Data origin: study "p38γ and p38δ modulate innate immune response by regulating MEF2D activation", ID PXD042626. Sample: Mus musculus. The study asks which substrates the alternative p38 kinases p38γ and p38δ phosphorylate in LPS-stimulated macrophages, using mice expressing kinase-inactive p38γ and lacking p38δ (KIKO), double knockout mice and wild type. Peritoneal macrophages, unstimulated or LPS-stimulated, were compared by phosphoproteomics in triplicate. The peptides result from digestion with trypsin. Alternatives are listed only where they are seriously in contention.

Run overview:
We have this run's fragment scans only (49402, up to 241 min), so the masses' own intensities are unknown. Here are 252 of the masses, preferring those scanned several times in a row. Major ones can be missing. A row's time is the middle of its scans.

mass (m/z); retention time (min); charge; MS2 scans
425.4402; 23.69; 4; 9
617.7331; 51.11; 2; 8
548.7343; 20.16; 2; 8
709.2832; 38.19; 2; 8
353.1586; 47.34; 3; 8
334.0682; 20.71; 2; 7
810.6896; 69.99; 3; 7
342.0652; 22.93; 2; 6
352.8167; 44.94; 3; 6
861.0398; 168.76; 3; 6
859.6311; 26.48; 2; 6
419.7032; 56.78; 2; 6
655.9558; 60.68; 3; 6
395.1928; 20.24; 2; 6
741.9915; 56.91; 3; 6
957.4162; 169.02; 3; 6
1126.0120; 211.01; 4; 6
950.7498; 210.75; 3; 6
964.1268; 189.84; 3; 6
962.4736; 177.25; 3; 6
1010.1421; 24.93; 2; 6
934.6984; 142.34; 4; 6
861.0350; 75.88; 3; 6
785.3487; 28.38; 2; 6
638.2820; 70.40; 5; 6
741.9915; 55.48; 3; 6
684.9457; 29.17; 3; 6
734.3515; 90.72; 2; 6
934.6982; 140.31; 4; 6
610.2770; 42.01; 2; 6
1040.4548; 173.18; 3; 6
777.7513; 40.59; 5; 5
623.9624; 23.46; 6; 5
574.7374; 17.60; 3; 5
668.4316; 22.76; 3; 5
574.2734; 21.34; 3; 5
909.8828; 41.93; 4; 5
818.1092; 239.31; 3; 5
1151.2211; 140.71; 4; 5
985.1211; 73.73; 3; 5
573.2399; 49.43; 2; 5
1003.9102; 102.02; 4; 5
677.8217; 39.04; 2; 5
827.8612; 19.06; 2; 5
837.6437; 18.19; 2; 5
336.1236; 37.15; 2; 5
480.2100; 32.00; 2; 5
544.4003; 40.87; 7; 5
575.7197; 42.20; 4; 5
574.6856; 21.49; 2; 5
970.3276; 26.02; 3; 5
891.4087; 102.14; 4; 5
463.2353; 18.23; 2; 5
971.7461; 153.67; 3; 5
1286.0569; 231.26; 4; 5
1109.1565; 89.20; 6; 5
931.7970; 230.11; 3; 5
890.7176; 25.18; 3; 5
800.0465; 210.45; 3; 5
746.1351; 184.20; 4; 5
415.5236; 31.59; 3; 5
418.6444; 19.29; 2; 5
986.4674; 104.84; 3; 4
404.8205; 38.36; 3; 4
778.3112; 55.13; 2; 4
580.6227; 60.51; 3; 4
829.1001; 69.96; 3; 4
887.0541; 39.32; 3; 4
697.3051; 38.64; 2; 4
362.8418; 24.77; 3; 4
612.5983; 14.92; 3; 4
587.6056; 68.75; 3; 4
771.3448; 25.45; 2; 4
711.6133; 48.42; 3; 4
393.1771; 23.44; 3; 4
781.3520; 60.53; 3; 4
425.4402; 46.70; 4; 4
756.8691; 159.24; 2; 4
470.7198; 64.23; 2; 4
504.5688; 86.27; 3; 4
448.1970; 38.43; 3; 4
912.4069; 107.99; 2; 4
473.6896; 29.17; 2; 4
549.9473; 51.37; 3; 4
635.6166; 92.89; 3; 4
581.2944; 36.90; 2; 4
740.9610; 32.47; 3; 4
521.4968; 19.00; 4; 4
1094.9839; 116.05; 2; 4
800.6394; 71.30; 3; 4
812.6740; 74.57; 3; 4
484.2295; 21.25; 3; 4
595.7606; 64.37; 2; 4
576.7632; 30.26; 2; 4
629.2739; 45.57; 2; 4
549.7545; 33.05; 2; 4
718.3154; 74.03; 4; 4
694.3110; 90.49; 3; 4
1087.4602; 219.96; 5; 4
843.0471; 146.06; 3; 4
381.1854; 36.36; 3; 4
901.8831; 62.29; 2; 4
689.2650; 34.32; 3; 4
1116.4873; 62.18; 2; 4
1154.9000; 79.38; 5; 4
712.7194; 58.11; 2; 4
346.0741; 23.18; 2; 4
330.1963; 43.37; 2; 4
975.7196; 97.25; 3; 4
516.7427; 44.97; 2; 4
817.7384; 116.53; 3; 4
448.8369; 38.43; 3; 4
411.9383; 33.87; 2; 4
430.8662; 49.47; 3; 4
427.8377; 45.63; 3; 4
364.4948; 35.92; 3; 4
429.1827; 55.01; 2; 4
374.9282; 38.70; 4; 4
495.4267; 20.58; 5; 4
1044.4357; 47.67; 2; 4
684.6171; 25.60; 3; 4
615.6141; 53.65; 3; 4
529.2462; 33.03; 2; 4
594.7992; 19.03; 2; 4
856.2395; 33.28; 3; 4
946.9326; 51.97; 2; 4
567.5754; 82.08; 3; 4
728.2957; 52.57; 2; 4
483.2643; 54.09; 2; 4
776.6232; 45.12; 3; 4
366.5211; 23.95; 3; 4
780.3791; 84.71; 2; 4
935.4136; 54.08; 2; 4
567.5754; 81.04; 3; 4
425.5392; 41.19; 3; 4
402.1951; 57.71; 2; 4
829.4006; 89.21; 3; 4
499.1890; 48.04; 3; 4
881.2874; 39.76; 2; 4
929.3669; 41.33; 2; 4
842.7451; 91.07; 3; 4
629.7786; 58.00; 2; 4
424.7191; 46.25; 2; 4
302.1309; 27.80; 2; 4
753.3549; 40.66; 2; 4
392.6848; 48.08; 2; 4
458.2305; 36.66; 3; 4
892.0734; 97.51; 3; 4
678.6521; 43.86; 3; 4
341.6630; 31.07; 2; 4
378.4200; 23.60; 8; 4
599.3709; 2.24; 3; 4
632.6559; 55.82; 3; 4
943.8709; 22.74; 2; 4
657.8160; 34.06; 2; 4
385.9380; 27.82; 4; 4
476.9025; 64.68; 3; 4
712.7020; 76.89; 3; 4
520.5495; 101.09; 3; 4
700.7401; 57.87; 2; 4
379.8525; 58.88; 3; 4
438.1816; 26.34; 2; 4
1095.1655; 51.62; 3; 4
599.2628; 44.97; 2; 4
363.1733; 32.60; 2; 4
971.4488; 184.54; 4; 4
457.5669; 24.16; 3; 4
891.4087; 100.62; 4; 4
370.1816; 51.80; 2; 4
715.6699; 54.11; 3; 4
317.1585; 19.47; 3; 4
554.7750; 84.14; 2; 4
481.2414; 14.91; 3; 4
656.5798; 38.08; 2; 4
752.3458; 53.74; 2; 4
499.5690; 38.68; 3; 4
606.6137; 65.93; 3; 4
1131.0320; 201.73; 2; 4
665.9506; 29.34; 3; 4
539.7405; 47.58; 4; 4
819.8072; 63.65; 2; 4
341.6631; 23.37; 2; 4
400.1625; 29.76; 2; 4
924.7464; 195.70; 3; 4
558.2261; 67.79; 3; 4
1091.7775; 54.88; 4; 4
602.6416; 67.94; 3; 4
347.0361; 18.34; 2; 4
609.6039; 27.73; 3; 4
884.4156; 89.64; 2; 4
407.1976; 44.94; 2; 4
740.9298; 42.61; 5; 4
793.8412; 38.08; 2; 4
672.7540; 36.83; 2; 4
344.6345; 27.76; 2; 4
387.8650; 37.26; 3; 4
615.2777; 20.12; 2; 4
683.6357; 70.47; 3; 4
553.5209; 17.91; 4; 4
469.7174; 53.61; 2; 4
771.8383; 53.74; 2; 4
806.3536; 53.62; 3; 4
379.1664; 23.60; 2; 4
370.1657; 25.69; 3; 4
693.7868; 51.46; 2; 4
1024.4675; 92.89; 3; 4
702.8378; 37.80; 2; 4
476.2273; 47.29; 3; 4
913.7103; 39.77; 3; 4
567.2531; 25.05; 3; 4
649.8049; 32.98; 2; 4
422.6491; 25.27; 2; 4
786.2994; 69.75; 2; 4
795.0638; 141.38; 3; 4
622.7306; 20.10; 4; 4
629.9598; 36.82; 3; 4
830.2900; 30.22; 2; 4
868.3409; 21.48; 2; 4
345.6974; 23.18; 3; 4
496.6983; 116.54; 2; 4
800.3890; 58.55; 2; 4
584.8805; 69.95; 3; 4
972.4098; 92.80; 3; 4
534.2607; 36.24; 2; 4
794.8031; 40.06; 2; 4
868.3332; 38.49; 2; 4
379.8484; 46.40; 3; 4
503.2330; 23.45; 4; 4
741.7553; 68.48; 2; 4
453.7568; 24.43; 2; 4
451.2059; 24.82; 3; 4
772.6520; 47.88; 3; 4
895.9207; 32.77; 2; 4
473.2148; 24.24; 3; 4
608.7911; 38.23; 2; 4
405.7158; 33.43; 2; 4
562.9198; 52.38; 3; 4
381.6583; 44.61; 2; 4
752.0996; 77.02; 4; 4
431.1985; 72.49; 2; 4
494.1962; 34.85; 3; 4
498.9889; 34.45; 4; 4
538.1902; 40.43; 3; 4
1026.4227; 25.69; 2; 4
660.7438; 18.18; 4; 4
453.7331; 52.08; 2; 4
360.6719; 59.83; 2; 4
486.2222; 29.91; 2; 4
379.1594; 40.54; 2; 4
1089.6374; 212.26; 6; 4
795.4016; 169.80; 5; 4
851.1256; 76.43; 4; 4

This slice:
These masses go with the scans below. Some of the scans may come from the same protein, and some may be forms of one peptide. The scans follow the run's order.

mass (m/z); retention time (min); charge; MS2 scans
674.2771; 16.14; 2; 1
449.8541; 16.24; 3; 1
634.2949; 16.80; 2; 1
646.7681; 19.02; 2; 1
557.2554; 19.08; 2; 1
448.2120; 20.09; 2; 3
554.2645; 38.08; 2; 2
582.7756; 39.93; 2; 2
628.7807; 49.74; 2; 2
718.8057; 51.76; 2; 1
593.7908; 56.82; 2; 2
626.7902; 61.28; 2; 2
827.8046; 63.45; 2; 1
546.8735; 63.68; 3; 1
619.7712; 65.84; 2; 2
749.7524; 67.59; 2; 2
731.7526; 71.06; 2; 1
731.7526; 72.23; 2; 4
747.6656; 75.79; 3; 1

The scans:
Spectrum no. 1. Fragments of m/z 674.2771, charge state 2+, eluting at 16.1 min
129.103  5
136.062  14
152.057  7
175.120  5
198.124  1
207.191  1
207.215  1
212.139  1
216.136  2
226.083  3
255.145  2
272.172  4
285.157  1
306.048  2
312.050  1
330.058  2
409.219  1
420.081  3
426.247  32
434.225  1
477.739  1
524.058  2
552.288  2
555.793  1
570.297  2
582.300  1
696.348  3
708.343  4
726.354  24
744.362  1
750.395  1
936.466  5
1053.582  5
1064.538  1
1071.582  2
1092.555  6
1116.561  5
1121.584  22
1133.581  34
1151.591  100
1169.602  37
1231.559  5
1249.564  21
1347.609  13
Annotation: 175.120 [y1 +R], 272.172 [y2 +P], 426.247 [y4 +PG], 255.145 [y2-NH3], 409.219 [y4-NH3], 582.300 [y6-H3PO4], 434.225 [y8-H3PO4++], 477.739 [y9-H3PO4++], 198.124 [b2-H3PO4], 285.157 [b3-H3PO4], 570.297 [b5-H3PO4]
Plausible peptides:
#1 S(ph)KSRESS(ph)PGPR, probability 55%
#2 SKS(ph)RESS(ph)PGPR, probability 25%
#3 S(ph)KSRES(ph)SPGPR, probability 5%
#4 something unlisted, probability 15%
Source protein: Rho GTPase-activating protein 6 (Arhgap6, O54834)

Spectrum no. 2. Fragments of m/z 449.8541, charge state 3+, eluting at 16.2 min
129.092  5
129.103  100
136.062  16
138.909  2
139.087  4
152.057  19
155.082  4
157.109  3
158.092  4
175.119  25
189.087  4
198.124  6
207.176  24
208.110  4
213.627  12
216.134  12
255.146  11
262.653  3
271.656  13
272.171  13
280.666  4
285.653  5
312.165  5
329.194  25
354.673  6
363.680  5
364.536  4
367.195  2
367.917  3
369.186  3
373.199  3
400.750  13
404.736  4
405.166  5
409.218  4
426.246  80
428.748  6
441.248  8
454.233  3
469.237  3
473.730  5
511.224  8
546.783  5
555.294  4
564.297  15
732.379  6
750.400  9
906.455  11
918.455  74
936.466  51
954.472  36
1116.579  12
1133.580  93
Annotation: 175.119 [y1 +R], 272.171 [y2 +P], 329.194 [y3 +G], 426.246 [y4 +P], 213.627 [y4++], 405.166 [y7++ +ESS(ph)], 157.109 [y1-H2O], 158.092 [y1-NH3], 255.146 [y2-NH3], 312.165 [y3-NH3], 409.218 [y4-NH3], 954.472 [y9-H3PO4], 198.124 [b2-H3PO4], 285.653 [b5-H3PO4++]
Plausible peptides:
#1 S(ph)KSRESS(ph)PGPR, probability 45%
#2 SKS(ph)RESS(ph)PGPR, probability 20%
#3 S(ph)KSRES(ph)SPGPR, probability 20%
#4 SKS(ph)RES(ph)SPGPR, probability 10%
Source protein: Rho GTPase-activating protein 6 (Arhgap6, O54834)

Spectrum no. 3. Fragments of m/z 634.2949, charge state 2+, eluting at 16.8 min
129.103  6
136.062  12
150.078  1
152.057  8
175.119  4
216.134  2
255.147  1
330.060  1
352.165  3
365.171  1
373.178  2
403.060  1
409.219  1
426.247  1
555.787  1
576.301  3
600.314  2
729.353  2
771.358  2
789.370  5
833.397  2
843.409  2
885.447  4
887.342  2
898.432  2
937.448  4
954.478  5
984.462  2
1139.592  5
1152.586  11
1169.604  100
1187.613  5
Annotation: 175.119 [y1 +R], 426.247 [y4 +PGP], 600.314 [y6 +SS], 729.353 [y7 +E], 885.447 [y8 +R], 216.134 [b2 +SK], 255.147 [y2-NH3], 409.219 [y4-NH3], 954.478 [y9-H3PO4], 898.432 [b9-H3PO4]
Plausible peptides:
#1 SKS(ph)RESSPGPR, probability 85%
#2 something unlisted, probability 15%
Source protein: Rho GTPase-activating protein 6 (Arhgap6, O54834)

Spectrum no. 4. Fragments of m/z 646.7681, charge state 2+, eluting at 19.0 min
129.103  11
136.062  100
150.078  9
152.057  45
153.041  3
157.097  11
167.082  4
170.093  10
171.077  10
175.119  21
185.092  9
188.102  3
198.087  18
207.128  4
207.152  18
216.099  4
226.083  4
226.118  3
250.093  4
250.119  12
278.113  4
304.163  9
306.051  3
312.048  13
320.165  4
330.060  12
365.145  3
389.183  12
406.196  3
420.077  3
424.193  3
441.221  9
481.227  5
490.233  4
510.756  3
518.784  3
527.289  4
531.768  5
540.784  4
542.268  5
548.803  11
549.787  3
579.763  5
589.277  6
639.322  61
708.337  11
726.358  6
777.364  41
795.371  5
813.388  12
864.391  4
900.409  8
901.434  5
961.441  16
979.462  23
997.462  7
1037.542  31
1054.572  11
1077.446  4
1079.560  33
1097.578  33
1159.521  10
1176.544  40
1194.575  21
Annotation: 175.119 [y1 +R], 304.163 [y2 +E], 441.221 [y3 +H], 542.268 [y4 +T], 639.322 [y5 +P], 320.165 [y5++], 726.358 [y6 +S], 813.388 [y7 +S], 900.409 [y8 +S], 997.462 [y9 +P], 424.193 [y3-NH3], 708.337 [y6-H2O], 795.371 [y7-H2O], 979.462 [y9-H2O], 490.233 [y9-H2O++], 198.087 [b2-H3PO4]
Plausible peptides:
#1 QS(ph)PSSSPTHER, probability 55%
#2 QSPS(ph)SSPTHER, probability 40%
Source protein: Choline-phosphate cytidylyltransferase A (Pcyt1a, P49586)

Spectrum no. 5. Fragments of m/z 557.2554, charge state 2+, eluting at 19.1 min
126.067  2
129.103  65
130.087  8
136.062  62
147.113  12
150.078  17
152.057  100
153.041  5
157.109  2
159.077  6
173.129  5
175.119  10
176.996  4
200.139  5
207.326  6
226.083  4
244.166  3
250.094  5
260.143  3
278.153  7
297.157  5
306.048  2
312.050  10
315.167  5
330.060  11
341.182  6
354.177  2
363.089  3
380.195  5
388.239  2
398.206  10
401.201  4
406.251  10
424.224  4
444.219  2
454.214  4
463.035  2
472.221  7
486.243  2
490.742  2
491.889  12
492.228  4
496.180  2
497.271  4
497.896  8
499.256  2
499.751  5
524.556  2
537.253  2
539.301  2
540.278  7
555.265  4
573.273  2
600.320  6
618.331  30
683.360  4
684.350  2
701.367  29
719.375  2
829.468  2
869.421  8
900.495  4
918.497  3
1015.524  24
Annotation: 147.113 [y1 +K], 278.153 [y2 +M], 406.251 [y3 +K], 618.331 [y5 +PD], 315.167 [b3 +DAK], 496.180 [b4 +T(ph)], 129.103 [y1-H2O], 130.087 [y1-NH3], 260.143 [y2-H2O], 388.239 [y3-H2O], 600.320 [y5-H2O], 701.367 [y6-H3PO4], 829.468 [y7-H3PO4], 900.495 [y8-H3PO4], 490.742 [y8-H2O++], 297.157 [b3-H2O], 398.206 [b4-H3PO4], 869.421 [b8-H3PO4], 159.077 [a2], 341.182 [int(PDK)], 472.221 [int(PDKM)]
Plausible peptides:
#1 DAKT(ph)PDKMK, probability 99%
Source protein: Ras GTPase-activating-like protein IQGAP1 (Iqgap1, Q9JKF1)

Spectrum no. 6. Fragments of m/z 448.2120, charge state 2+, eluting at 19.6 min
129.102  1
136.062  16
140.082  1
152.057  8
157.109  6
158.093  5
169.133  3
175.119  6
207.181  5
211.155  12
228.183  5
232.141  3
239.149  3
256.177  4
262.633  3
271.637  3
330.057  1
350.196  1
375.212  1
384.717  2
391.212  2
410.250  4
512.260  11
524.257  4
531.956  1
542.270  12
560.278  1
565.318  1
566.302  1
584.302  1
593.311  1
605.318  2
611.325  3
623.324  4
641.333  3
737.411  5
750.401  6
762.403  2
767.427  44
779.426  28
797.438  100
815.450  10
Annotation: 175.119 [y1 +R], 232.141 [y2 +G], 256.177 [b2 +RV], 410.250 [b4 +PG], 157.109 [y1-H2O], 158.093 [y1-NH3], 542.270 [y6-H3PO4], 271.637 [y6-H3PO4++], 641.333 [y7-H3PO4], 239.149 [b2-NH3], 566.302 [b6-H3PO4], 623.324 [b7-H3PO4], 228.183 [a2]
Plausible peptides:
#1 RVPGS(ph)SGR, probability 50%
#2 RVPGSS(ph)GR, probability 45%
Source protein: Serine/threonine-protein kinase OSR1 (Oxsr1, Q6P9R2)

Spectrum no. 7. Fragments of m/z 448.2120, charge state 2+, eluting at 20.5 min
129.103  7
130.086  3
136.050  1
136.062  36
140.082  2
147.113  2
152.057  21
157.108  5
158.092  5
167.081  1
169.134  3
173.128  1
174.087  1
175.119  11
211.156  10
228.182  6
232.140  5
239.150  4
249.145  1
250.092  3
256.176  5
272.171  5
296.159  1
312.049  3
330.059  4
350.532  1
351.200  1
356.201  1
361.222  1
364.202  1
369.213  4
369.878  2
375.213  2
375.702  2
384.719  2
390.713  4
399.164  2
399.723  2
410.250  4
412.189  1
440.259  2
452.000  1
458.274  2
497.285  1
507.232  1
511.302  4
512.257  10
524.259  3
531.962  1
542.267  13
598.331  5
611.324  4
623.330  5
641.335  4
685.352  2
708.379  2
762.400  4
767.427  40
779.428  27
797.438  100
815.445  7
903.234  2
Annotation: 175.119 [y1 +R], 232.140 [y2 +G], 256.176 [b2 +RV], 410.250 [b4 +PG], 497.285 [b5 +S], 249.145 [b5++], 157.108 [y1-H2O], 158.092 [y1-NH3], 542.267 [y6-H3PO4], 641.335 [y7-H3PO4], 239.150 [b2-NH3], 623.330 [b7-H3PO4], 228.182 [a2]
Plausible peptides:
#1 RVPGSS(ph)GR, probability 95%
Source protein: Serine/threonine-protein kinase OSR1 (Oxsr1, Q6P9R2)

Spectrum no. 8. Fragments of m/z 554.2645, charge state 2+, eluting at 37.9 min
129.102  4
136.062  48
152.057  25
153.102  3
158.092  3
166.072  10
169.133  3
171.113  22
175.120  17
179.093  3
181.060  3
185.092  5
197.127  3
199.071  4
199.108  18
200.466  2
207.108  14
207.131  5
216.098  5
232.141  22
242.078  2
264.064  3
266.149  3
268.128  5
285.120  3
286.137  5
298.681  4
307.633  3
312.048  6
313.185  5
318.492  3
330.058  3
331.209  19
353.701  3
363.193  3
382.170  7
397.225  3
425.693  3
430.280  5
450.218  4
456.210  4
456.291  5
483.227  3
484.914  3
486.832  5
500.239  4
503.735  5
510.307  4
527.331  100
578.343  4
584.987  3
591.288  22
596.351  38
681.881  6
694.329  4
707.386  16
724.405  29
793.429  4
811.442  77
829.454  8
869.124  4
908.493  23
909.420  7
Annotation: 175.120 [y1 +R], 232.141 [y2 +G], 331.209 [y3 +V], 430.280 [y4 +V], 527.331 [y5 +P], 694.329 [y6 +S(ph)], 909.420 [y8 +SQ], 503.735 [y9++ +P], 199.108 [b2 +TP], 286.137 [b3 +S], 158.092 [y1-NH3], 510.307 [y5-NH3], 596.351 [y6-H3PO4], 298.681 [y6-H3PO4++], 724.405 [y7-H3PO4], 811.442 [y8-H3PO4], 908.493 [y9-H3PO4], 268.128 [b3-H2O], 483.227 [b5-H3PO4], 171.113 [a2], 169.133 [int(PV-CO)], 185.092 [int(PS)], 197.127 [int(PV)], 216.098 [int(SQ)]
Plausible peptides:
#1 TPSQS(ph)PVVGR, probability 99%
Source protein: Arf-GAP domain and FG repeat-containing protein 1 (Agfg1, Q8K2K6)

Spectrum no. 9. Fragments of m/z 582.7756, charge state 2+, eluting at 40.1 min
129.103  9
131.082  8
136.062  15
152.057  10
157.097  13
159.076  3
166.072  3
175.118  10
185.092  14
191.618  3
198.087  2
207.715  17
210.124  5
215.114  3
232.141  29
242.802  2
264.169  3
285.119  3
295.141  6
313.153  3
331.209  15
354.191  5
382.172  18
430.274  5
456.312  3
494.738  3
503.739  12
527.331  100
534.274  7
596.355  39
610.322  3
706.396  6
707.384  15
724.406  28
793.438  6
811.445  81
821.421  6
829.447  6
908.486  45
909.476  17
Relative to scan 8, this peptide measures about 57.02 Da heavier. The peaks in common include scan 8's y1, y2, y3, y4, y5 and y9++.
Annotation: 175.118 [y1 +R], 232.141 [y2 +G], 331.209 [y3 +V], 430.274 [y4 +V], 527.331 [y5 +P], 264.169 [y5++], 503.739 [y9++], 159.076 [b2 +GT], 215.114 [y2-NH3], 596.355 [y6-H3PO4], 724.406 [y7-H3PO4], 811.445 [y8-H3PO4], 908.486 [y9-H3PO4], 494.738 [y9-H2O++], 131.082 [a2], 129.103 [int(VG-CO)], 157.097 [int(VG)], 185.092 [int(PS)]
Plausible peptides:
#1 GTPSQS(ph)PVVGR, probability 98%
Source protein: Arf-GAP domain and FG repeat-containing protein 1 (Agfg1, Q8K2K6)

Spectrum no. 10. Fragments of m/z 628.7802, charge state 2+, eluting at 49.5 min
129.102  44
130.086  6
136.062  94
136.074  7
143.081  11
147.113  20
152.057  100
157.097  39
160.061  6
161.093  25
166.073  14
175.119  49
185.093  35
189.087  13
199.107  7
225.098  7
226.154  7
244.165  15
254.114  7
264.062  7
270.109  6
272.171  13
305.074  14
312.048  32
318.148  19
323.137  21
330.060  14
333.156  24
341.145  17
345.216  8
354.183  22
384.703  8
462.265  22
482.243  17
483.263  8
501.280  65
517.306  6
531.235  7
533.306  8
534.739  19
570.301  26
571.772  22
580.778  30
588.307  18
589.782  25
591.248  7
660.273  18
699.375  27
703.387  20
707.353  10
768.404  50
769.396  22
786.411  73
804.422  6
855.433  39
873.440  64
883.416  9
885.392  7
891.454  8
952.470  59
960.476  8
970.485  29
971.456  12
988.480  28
Annotation: 175.119 [y1 +R], 462.265 [y4 +SLS], 533.306 [y5 +A], 534.739 [y10++], 189.087 [b2 +TS], 699.375 [y7-H3PO4], 786.411 [y8-H3PO4], 873.440 [y9-H3PO4], 161.093 [a2]
Plausible peptides:
#1 TSPSSS(ph)PASLSR, probability 90%
Source protein: Choline-phosphate cytidylyltransferase A (Pcyt1a, P49586)

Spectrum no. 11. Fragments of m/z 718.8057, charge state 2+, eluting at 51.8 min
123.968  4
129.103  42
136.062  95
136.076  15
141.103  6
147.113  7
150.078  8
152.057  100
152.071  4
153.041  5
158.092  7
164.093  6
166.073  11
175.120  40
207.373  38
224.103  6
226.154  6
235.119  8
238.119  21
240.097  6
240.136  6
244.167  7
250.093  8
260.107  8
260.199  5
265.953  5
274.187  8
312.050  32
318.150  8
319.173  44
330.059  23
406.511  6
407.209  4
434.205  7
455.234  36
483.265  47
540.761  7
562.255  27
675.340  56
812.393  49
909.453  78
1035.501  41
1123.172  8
Annotation: 175.120 [y1 +R], 319.173 [y3 +GS], 434.205 [y4 +D], 562.255 [y5 +Q], 675.340 [y6 +I], 812.393 [y7 +H], 909.453 [y8 +P], 455.234 [y8++], 260.107 [b2 +VC(cam)], 158.092 [y1-NH3]
Plausible peptides:
#1 VC(cam)ST(ph)PHIQDGSR, probability 65%
#2 VC(cam)S(ph)TPHIQDGSR, probability 35%
Source protein: Rho GTPase-activating protein 6 (Arhgap6, O54834)

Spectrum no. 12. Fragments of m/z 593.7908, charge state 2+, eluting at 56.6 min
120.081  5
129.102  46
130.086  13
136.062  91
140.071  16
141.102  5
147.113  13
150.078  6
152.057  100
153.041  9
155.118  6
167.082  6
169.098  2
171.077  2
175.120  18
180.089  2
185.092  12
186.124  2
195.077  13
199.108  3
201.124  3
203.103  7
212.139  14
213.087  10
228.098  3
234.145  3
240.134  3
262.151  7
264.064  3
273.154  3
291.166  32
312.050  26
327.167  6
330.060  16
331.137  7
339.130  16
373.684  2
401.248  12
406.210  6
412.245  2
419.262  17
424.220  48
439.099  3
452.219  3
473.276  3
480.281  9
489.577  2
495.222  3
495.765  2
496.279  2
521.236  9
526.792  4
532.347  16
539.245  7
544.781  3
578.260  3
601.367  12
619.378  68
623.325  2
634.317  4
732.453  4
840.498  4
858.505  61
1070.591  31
Annotation: 147.113 [y1 +K], 234.145 [y2 +S], 291.166 [y3 +G], 419.262 [y4 +K], 532.347 [y5 +L], 619.378 [y6 +S], 129.102 [y1-H2O], 130.086 [y1-NH3], 273.154 [y3-H2O], 401.248 [y4-H2O], 601.367 [y6-H2O], 858.505 [y9-H3PO4], 480.281 [y10-H3PO4++], 213.087 [b2-H2O], 203.103 [a2]
Plausible peptides:
#1 ETGS(ph)LSLKGSK, probability 80%
#2 ET(ph)GSLSLKGSK, probability 15%
Source protein: Serine/threonine-protein kinase 10 (Stk10, O55098)

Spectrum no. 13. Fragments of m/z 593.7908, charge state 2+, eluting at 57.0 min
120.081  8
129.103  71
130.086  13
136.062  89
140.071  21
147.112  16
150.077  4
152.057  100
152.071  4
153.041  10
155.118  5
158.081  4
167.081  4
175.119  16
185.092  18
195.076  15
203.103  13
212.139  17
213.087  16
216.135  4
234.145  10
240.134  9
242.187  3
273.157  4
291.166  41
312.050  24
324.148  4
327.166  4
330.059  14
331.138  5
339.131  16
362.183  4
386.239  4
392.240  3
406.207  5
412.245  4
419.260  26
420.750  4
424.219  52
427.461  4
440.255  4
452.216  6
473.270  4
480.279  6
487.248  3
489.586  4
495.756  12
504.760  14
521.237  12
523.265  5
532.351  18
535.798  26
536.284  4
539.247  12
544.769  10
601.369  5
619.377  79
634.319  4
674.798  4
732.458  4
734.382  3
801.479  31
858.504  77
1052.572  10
Annotation: 147.112 [y1 +K], 234.145 [y2 +S], 291.166 [y3 +G], 419.260 [y4 +K], 619.377 [y6 +SL], 732.458 [y7 +L], 129.103 [y1-H2O], 130.086 [y1-NH3], 216.135 [y2-H2O], 273.157 [y3-H2O], 601.369 [y6-H2O], 801.479 [y8-H3PO4], 858.504 [y9-H3PO4], 480.279 [y10-H3PO4++], 213.087 [b2-H2O], 203.103 [a2], 386.239 [int(SLKG)]
Plausible peptides:
#1 ETGS(ph)LSLKGSK, probability 85%
#2 ET(ph)GSLSLKGSK, probability 10%
Source protein: Serine/threonine-protein kinase 10 (Stk10, O55098)

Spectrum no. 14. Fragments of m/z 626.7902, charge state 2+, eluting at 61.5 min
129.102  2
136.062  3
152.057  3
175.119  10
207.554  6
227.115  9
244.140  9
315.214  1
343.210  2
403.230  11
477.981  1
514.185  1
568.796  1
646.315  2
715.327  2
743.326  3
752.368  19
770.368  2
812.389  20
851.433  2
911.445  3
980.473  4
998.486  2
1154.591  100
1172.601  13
Annotation: 175.119 [y1 +R], 403.230 [y3 +VE], 646.315 [y6 +AGD], 244.140 [b2 +SR], 343.210 [b3 +V], 812.389 [y8-H3PO4], 227.115 [b2-NH3], 752.368 [b8-H3PO4], 851.433 [b9-H3PO4], 980.473 [b10-H3PO4], 315.214 [a3]
Plausible peptides:
#1 SRVPS(ph)AGDVER, probability 99%
Source protein: Mitochondrial import receptor subunit TOM34 (Tomm34, Q9CYG7)

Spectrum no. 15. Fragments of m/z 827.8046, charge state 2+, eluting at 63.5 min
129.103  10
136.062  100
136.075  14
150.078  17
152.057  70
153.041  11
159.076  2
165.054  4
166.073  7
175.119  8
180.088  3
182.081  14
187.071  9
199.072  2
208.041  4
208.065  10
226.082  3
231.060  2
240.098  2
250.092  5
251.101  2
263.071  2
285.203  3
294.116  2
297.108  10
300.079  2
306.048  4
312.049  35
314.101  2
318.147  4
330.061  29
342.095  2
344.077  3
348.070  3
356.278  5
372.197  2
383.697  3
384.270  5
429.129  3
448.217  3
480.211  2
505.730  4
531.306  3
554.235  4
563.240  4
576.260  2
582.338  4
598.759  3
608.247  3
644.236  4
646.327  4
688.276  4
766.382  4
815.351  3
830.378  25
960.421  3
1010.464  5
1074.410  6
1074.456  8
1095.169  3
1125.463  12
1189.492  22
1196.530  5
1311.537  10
Annotation: 182.081 [y1 +Y], 297.108 [y2 +D], 285.203 [b2 +RK], 384.270 [b3 +V], 531.306 [b4 +M(ox)], 646.327 [b5 +D], 644.236 [b10++], 582.338 [b5-CH4SO], 830.378 [b7-H3PO4], 480.211 [b8-H3PO4++], 1074.456 [b9-H3PO4], 1189.492 [b10-H3PO4], 688.276 [b12-H3PO4++], 356.278 [a3], 136.075 [imm Y]
Plausible peptides:
#1 RKVM(ox)DS(ph)DEDDADY, probability 99%
Source protein: Programmed cell death protein 5 (Pdcd5, P56812)

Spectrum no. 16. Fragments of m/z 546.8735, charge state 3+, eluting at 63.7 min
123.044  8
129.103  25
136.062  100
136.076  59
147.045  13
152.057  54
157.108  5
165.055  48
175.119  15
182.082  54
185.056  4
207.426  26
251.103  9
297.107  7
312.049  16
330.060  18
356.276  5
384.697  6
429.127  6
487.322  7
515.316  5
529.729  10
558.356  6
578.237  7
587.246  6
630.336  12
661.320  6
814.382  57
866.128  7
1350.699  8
Compared with scan 15, the neutral mass is about 16.00 Da lighter. Shared peaks include scan 15's y1 and y2. Shifted by that mass: that scan's b4 to 515.316, b5 to 630.336.
Annotation: 182.082 [y1 +Y], 297.107 [y2 +D], 515.316 [b4], 630.336 [b5 +D], 814.382 [b7-H3PO4], 529.729 [b9-H3PO4++], 587.246 [b10-H3PO4++], 356.276 [a3], 136.076 [imm Y]
Plausible peptides:
#1 RKVMDS(ph)DEDDADY, probability 99%
Source protein: Programmed cell death protein 5 (Pdcd5, P56812)

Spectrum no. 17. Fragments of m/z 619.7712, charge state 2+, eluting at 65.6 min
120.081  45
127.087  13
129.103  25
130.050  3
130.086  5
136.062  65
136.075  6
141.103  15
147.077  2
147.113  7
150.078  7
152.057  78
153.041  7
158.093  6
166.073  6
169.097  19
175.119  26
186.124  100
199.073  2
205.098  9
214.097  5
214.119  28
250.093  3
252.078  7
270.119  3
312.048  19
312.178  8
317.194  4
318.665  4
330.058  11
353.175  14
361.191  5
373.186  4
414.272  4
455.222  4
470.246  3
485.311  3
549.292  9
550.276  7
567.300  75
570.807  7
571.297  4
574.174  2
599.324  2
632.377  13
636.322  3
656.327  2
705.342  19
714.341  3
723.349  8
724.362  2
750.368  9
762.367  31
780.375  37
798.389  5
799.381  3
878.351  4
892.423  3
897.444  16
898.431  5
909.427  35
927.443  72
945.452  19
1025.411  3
Annotation: 175.119 [y1 +R], 312.178 [y2 +H], 470.246 [y4 +GT], 567.300 [y5 +P], 878.351 [y8 +GSS(ph)], 1025.411 [y9 +F], 214.119 [b2 +NV], 361.191 [b3 +F], 158.093 [y1-NH3], 549.292 [y5-H2O], 550.276 [y5-NH3], 636.322 [y6-H3PO4], 318.665 [y6-H3PO4++], 723.349 [y7-H3PO4], 780.375 [y8-H3PO4], 927.443 [y9-H3PO4], 186.124 [a2], 205.098 [int(FG)], 120.081 [imm F]
Plausible peptides:
#1 NVFGSS(ph)PGTHR, probability 98%
Source protein: Ras-related protein Rab-44 (Rab44, Q8CB87)

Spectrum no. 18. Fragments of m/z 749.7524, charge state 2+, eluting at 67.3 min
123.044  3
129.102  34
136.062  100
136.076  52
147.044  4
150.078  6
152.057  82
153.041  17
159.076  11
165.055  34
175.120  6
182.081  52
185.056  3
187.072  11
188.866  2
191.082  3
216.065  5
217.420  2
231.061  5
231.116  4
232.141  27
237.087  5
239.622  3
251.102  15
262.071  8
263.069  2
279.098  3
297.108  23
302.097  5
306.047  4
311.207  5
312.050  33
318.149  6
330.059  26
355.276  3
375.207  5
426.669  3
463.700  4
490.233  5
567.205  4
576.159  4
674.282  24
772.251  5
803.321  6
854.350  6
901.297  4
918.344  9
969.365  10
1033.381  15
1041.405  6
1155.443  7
Against scan 15, the neutral mass is about 156.10 Da lighter. Recurring here: that scan's y1 and y2. Moved by the same mass: that scan's b4 to 375.207 (b3 here), b5 to 490.233 (b4 here).
Annotation: 182.081 [y1 +Y], 297.108 [y2 +D], 375.207 [b3 +KVM(ox)], 490.233 [b4 +D], 772.251 [b6 +S(ph)D], 901.297 [b7 +E], 279.098 [y2-H2O], 311.207 [b3-CH4SO], 674.282 [b6-H3PO4], 803.321 [b7-H3PO4], 918.344 [b8-H3PO4], 1033.381 [b9-H3PO4], 302.097 [int(DDA)], 136.076 [imm Y]
Plausible peptides:
#1 KVM(ox)DS(ph)DEDDADY, probability 99%
Source protein: Programmed cell death protein 5 (Pdcd5, P56812)

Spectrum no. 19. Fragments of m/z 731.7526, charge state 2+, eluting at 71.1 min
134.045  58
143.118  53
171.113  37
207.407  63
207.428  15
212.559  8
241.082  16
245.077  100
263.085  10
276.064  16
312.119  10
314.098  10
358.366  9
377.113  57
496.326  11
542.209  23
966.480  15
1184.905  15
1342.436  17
Annotation: 134.045 [y1 +D], 263.085 [y2 +E], 171.113 [b2 +AV], 245.077 [y2-H2O], 143.118 [a2], 276.064 [int(C(cam)D)], 377.113 [int(TC(cam)D)]
Plausible peptides:
#1 AVTC(cam)DIS(ph)EDEED, probability 75%
#2 AVT(ph)C(cam)DISEDEED, probability 15%
Source protein: Choline-phosphate cytidylyltransferase A (Pcyt1a, P49586)

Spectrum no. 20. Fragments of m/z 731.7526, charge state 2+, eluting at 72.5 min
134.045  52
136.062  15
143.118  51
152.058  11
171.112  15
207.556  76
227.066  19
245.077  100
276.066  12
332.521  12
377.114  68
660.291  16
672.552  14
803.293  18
Annotation: 134.045 [y1 +D], 171.112 [b2 +AV], 660.291 [b6], 245.077 [y2-H2O], 143.118 [a2], 276.066 [int(C(cam)D)], 377.114 [int(TC(cam)D)]
Plausible peptides:
#1 AVTC(cam)DIS(ph)EDEED, probability 80%
#2 AVT(ph)C(cam)DISEDEED, probability 10%
Source protein: Choline-phosphate cytidylyltransferase A (Pcyt1a, P49586)

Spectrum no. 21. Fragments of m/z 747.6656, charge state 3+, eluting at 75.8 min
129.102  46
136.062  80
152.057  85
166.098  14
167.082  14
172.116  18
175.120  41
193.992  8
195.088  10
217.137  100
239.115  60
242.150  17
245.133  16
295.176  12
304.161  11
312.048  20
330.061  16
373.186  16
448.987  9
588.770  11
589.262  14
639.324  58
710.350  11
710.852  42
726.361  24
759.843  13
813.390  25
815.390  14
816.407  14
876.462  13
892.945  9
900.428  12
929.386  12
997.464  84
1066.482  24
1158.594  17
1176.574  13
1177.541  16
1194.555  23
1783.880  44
Annotation: 175.120 [y1 +R], 304.161 [y2 +E], 639.324 [y5 +PTH], 726.361 [y6 +S], 813.390 [y7 +S], 900.428 [y8 +S], 997.464 [y9 +P], 245.133 [b2 +ML], 373.186 [b3 +Q], 1066.482 [y10-H3PO4], 1194.555 [y11-H3PO4], 710.350 [y13-H3PO4++], 217.137 [a2], 239.115 [int(TH)], 242.150 [int(LQ)]
Plausible peptides:
#1 MLQAIS(ph)PKQS(ph)PSSSPTHER, probability 99%
Source protein: Choline-phosphate cytidylyltransferase A (Pcyt1a, P49586)

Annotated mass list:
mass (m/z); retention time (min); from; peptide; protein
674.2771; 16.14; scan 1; S(ph)KSRESS(ph)PGPR (site uncertain); Arhgap6
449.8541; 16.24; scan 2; S(ph)KSRESS(ph)PGPR (site uncertain); Arhgap6
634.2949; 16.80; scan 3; SKS(ph)RESSPGPR; Arhgap6
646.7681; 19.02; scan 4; QS(ph)PSSSPTHER (site uncertain); Pcyt1a
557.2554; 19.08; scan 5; DAKT(ph)PDKMK; Iqgap1
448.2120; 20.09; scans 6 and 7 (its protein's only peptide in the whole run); RVPGSS(ph)GR; Oxsr1 (rests on one peptide)
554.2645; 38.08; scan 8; TPSQS(ph)PVVGR; Agfg1
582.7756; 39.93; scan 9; GTPSQS(ph)PVVGR; Agfg1
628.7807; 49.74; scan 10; TSPSSS(ph)PASLSR; Pcyt1a
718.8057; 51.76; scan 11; VC(cam)ST(ph)PHIQDGSR (site uncertain); Arhgap6
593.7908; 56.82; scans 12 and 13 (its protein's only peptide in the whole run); ETGS(ph)LSLKGSK (site uncertain); Stk10 (rests on one peptide)
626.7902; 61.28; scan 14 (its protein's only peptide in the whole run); SRVPS(ph)AGDVER; Tomm34 (rests on one peptide)
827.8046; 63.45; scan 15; RKVM(ox)DS(ph)DEDDADY; Pdcd5
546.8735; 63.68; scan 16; RKVMDS(ph)DEDDADY; Pdcd5
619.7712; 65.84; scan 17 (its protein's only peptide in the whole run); NVFGSS(ph)PGTHR; Rab44 (rests on one peptide)
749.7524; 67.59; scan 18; KVM(ox)DS(ph)DEDDADY; Pdcd5
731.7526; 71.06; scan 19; AVTC(cam)DIS(ph)EDEED (site uncertain); Pcyt1a
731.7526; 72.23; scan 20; AVTC(cam)DIS(ph)EDEED (site uncertain); Pcyt1a
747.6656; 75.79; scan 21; MLQAIS(ph)PKQS(ph)PSSSPTHER; Pcyt1a

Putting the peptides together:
- Scans 1, 2, 3 and 11: 2 peptides of Rho GTPase-activating protein 6 (Arhgap6, O54834). These scans cover residues 716-726 and 822-833 of its 987 residues.
- Scans 4, 10, 19, 20 and 21: 4 peptides of Choline-phosphate cytidylyltransferase A (Pcyt1a, P49586). These scans cover residues 310-328, 342-353 and 356-367 of its 367 residues.
- Scans 8 and 9: 2 peptides of Arf-GAP domain and FG repeat-containing protein 1 (Agfg1, Q8K2K6). These scans cover residues 176-186 of its 561 residues.
- Scans 15, 16 and 18: 2 peptides of Programmed cell death protein 5 (Pdcd5, P56812). These scans cover residues 114-126 of its 126 residues.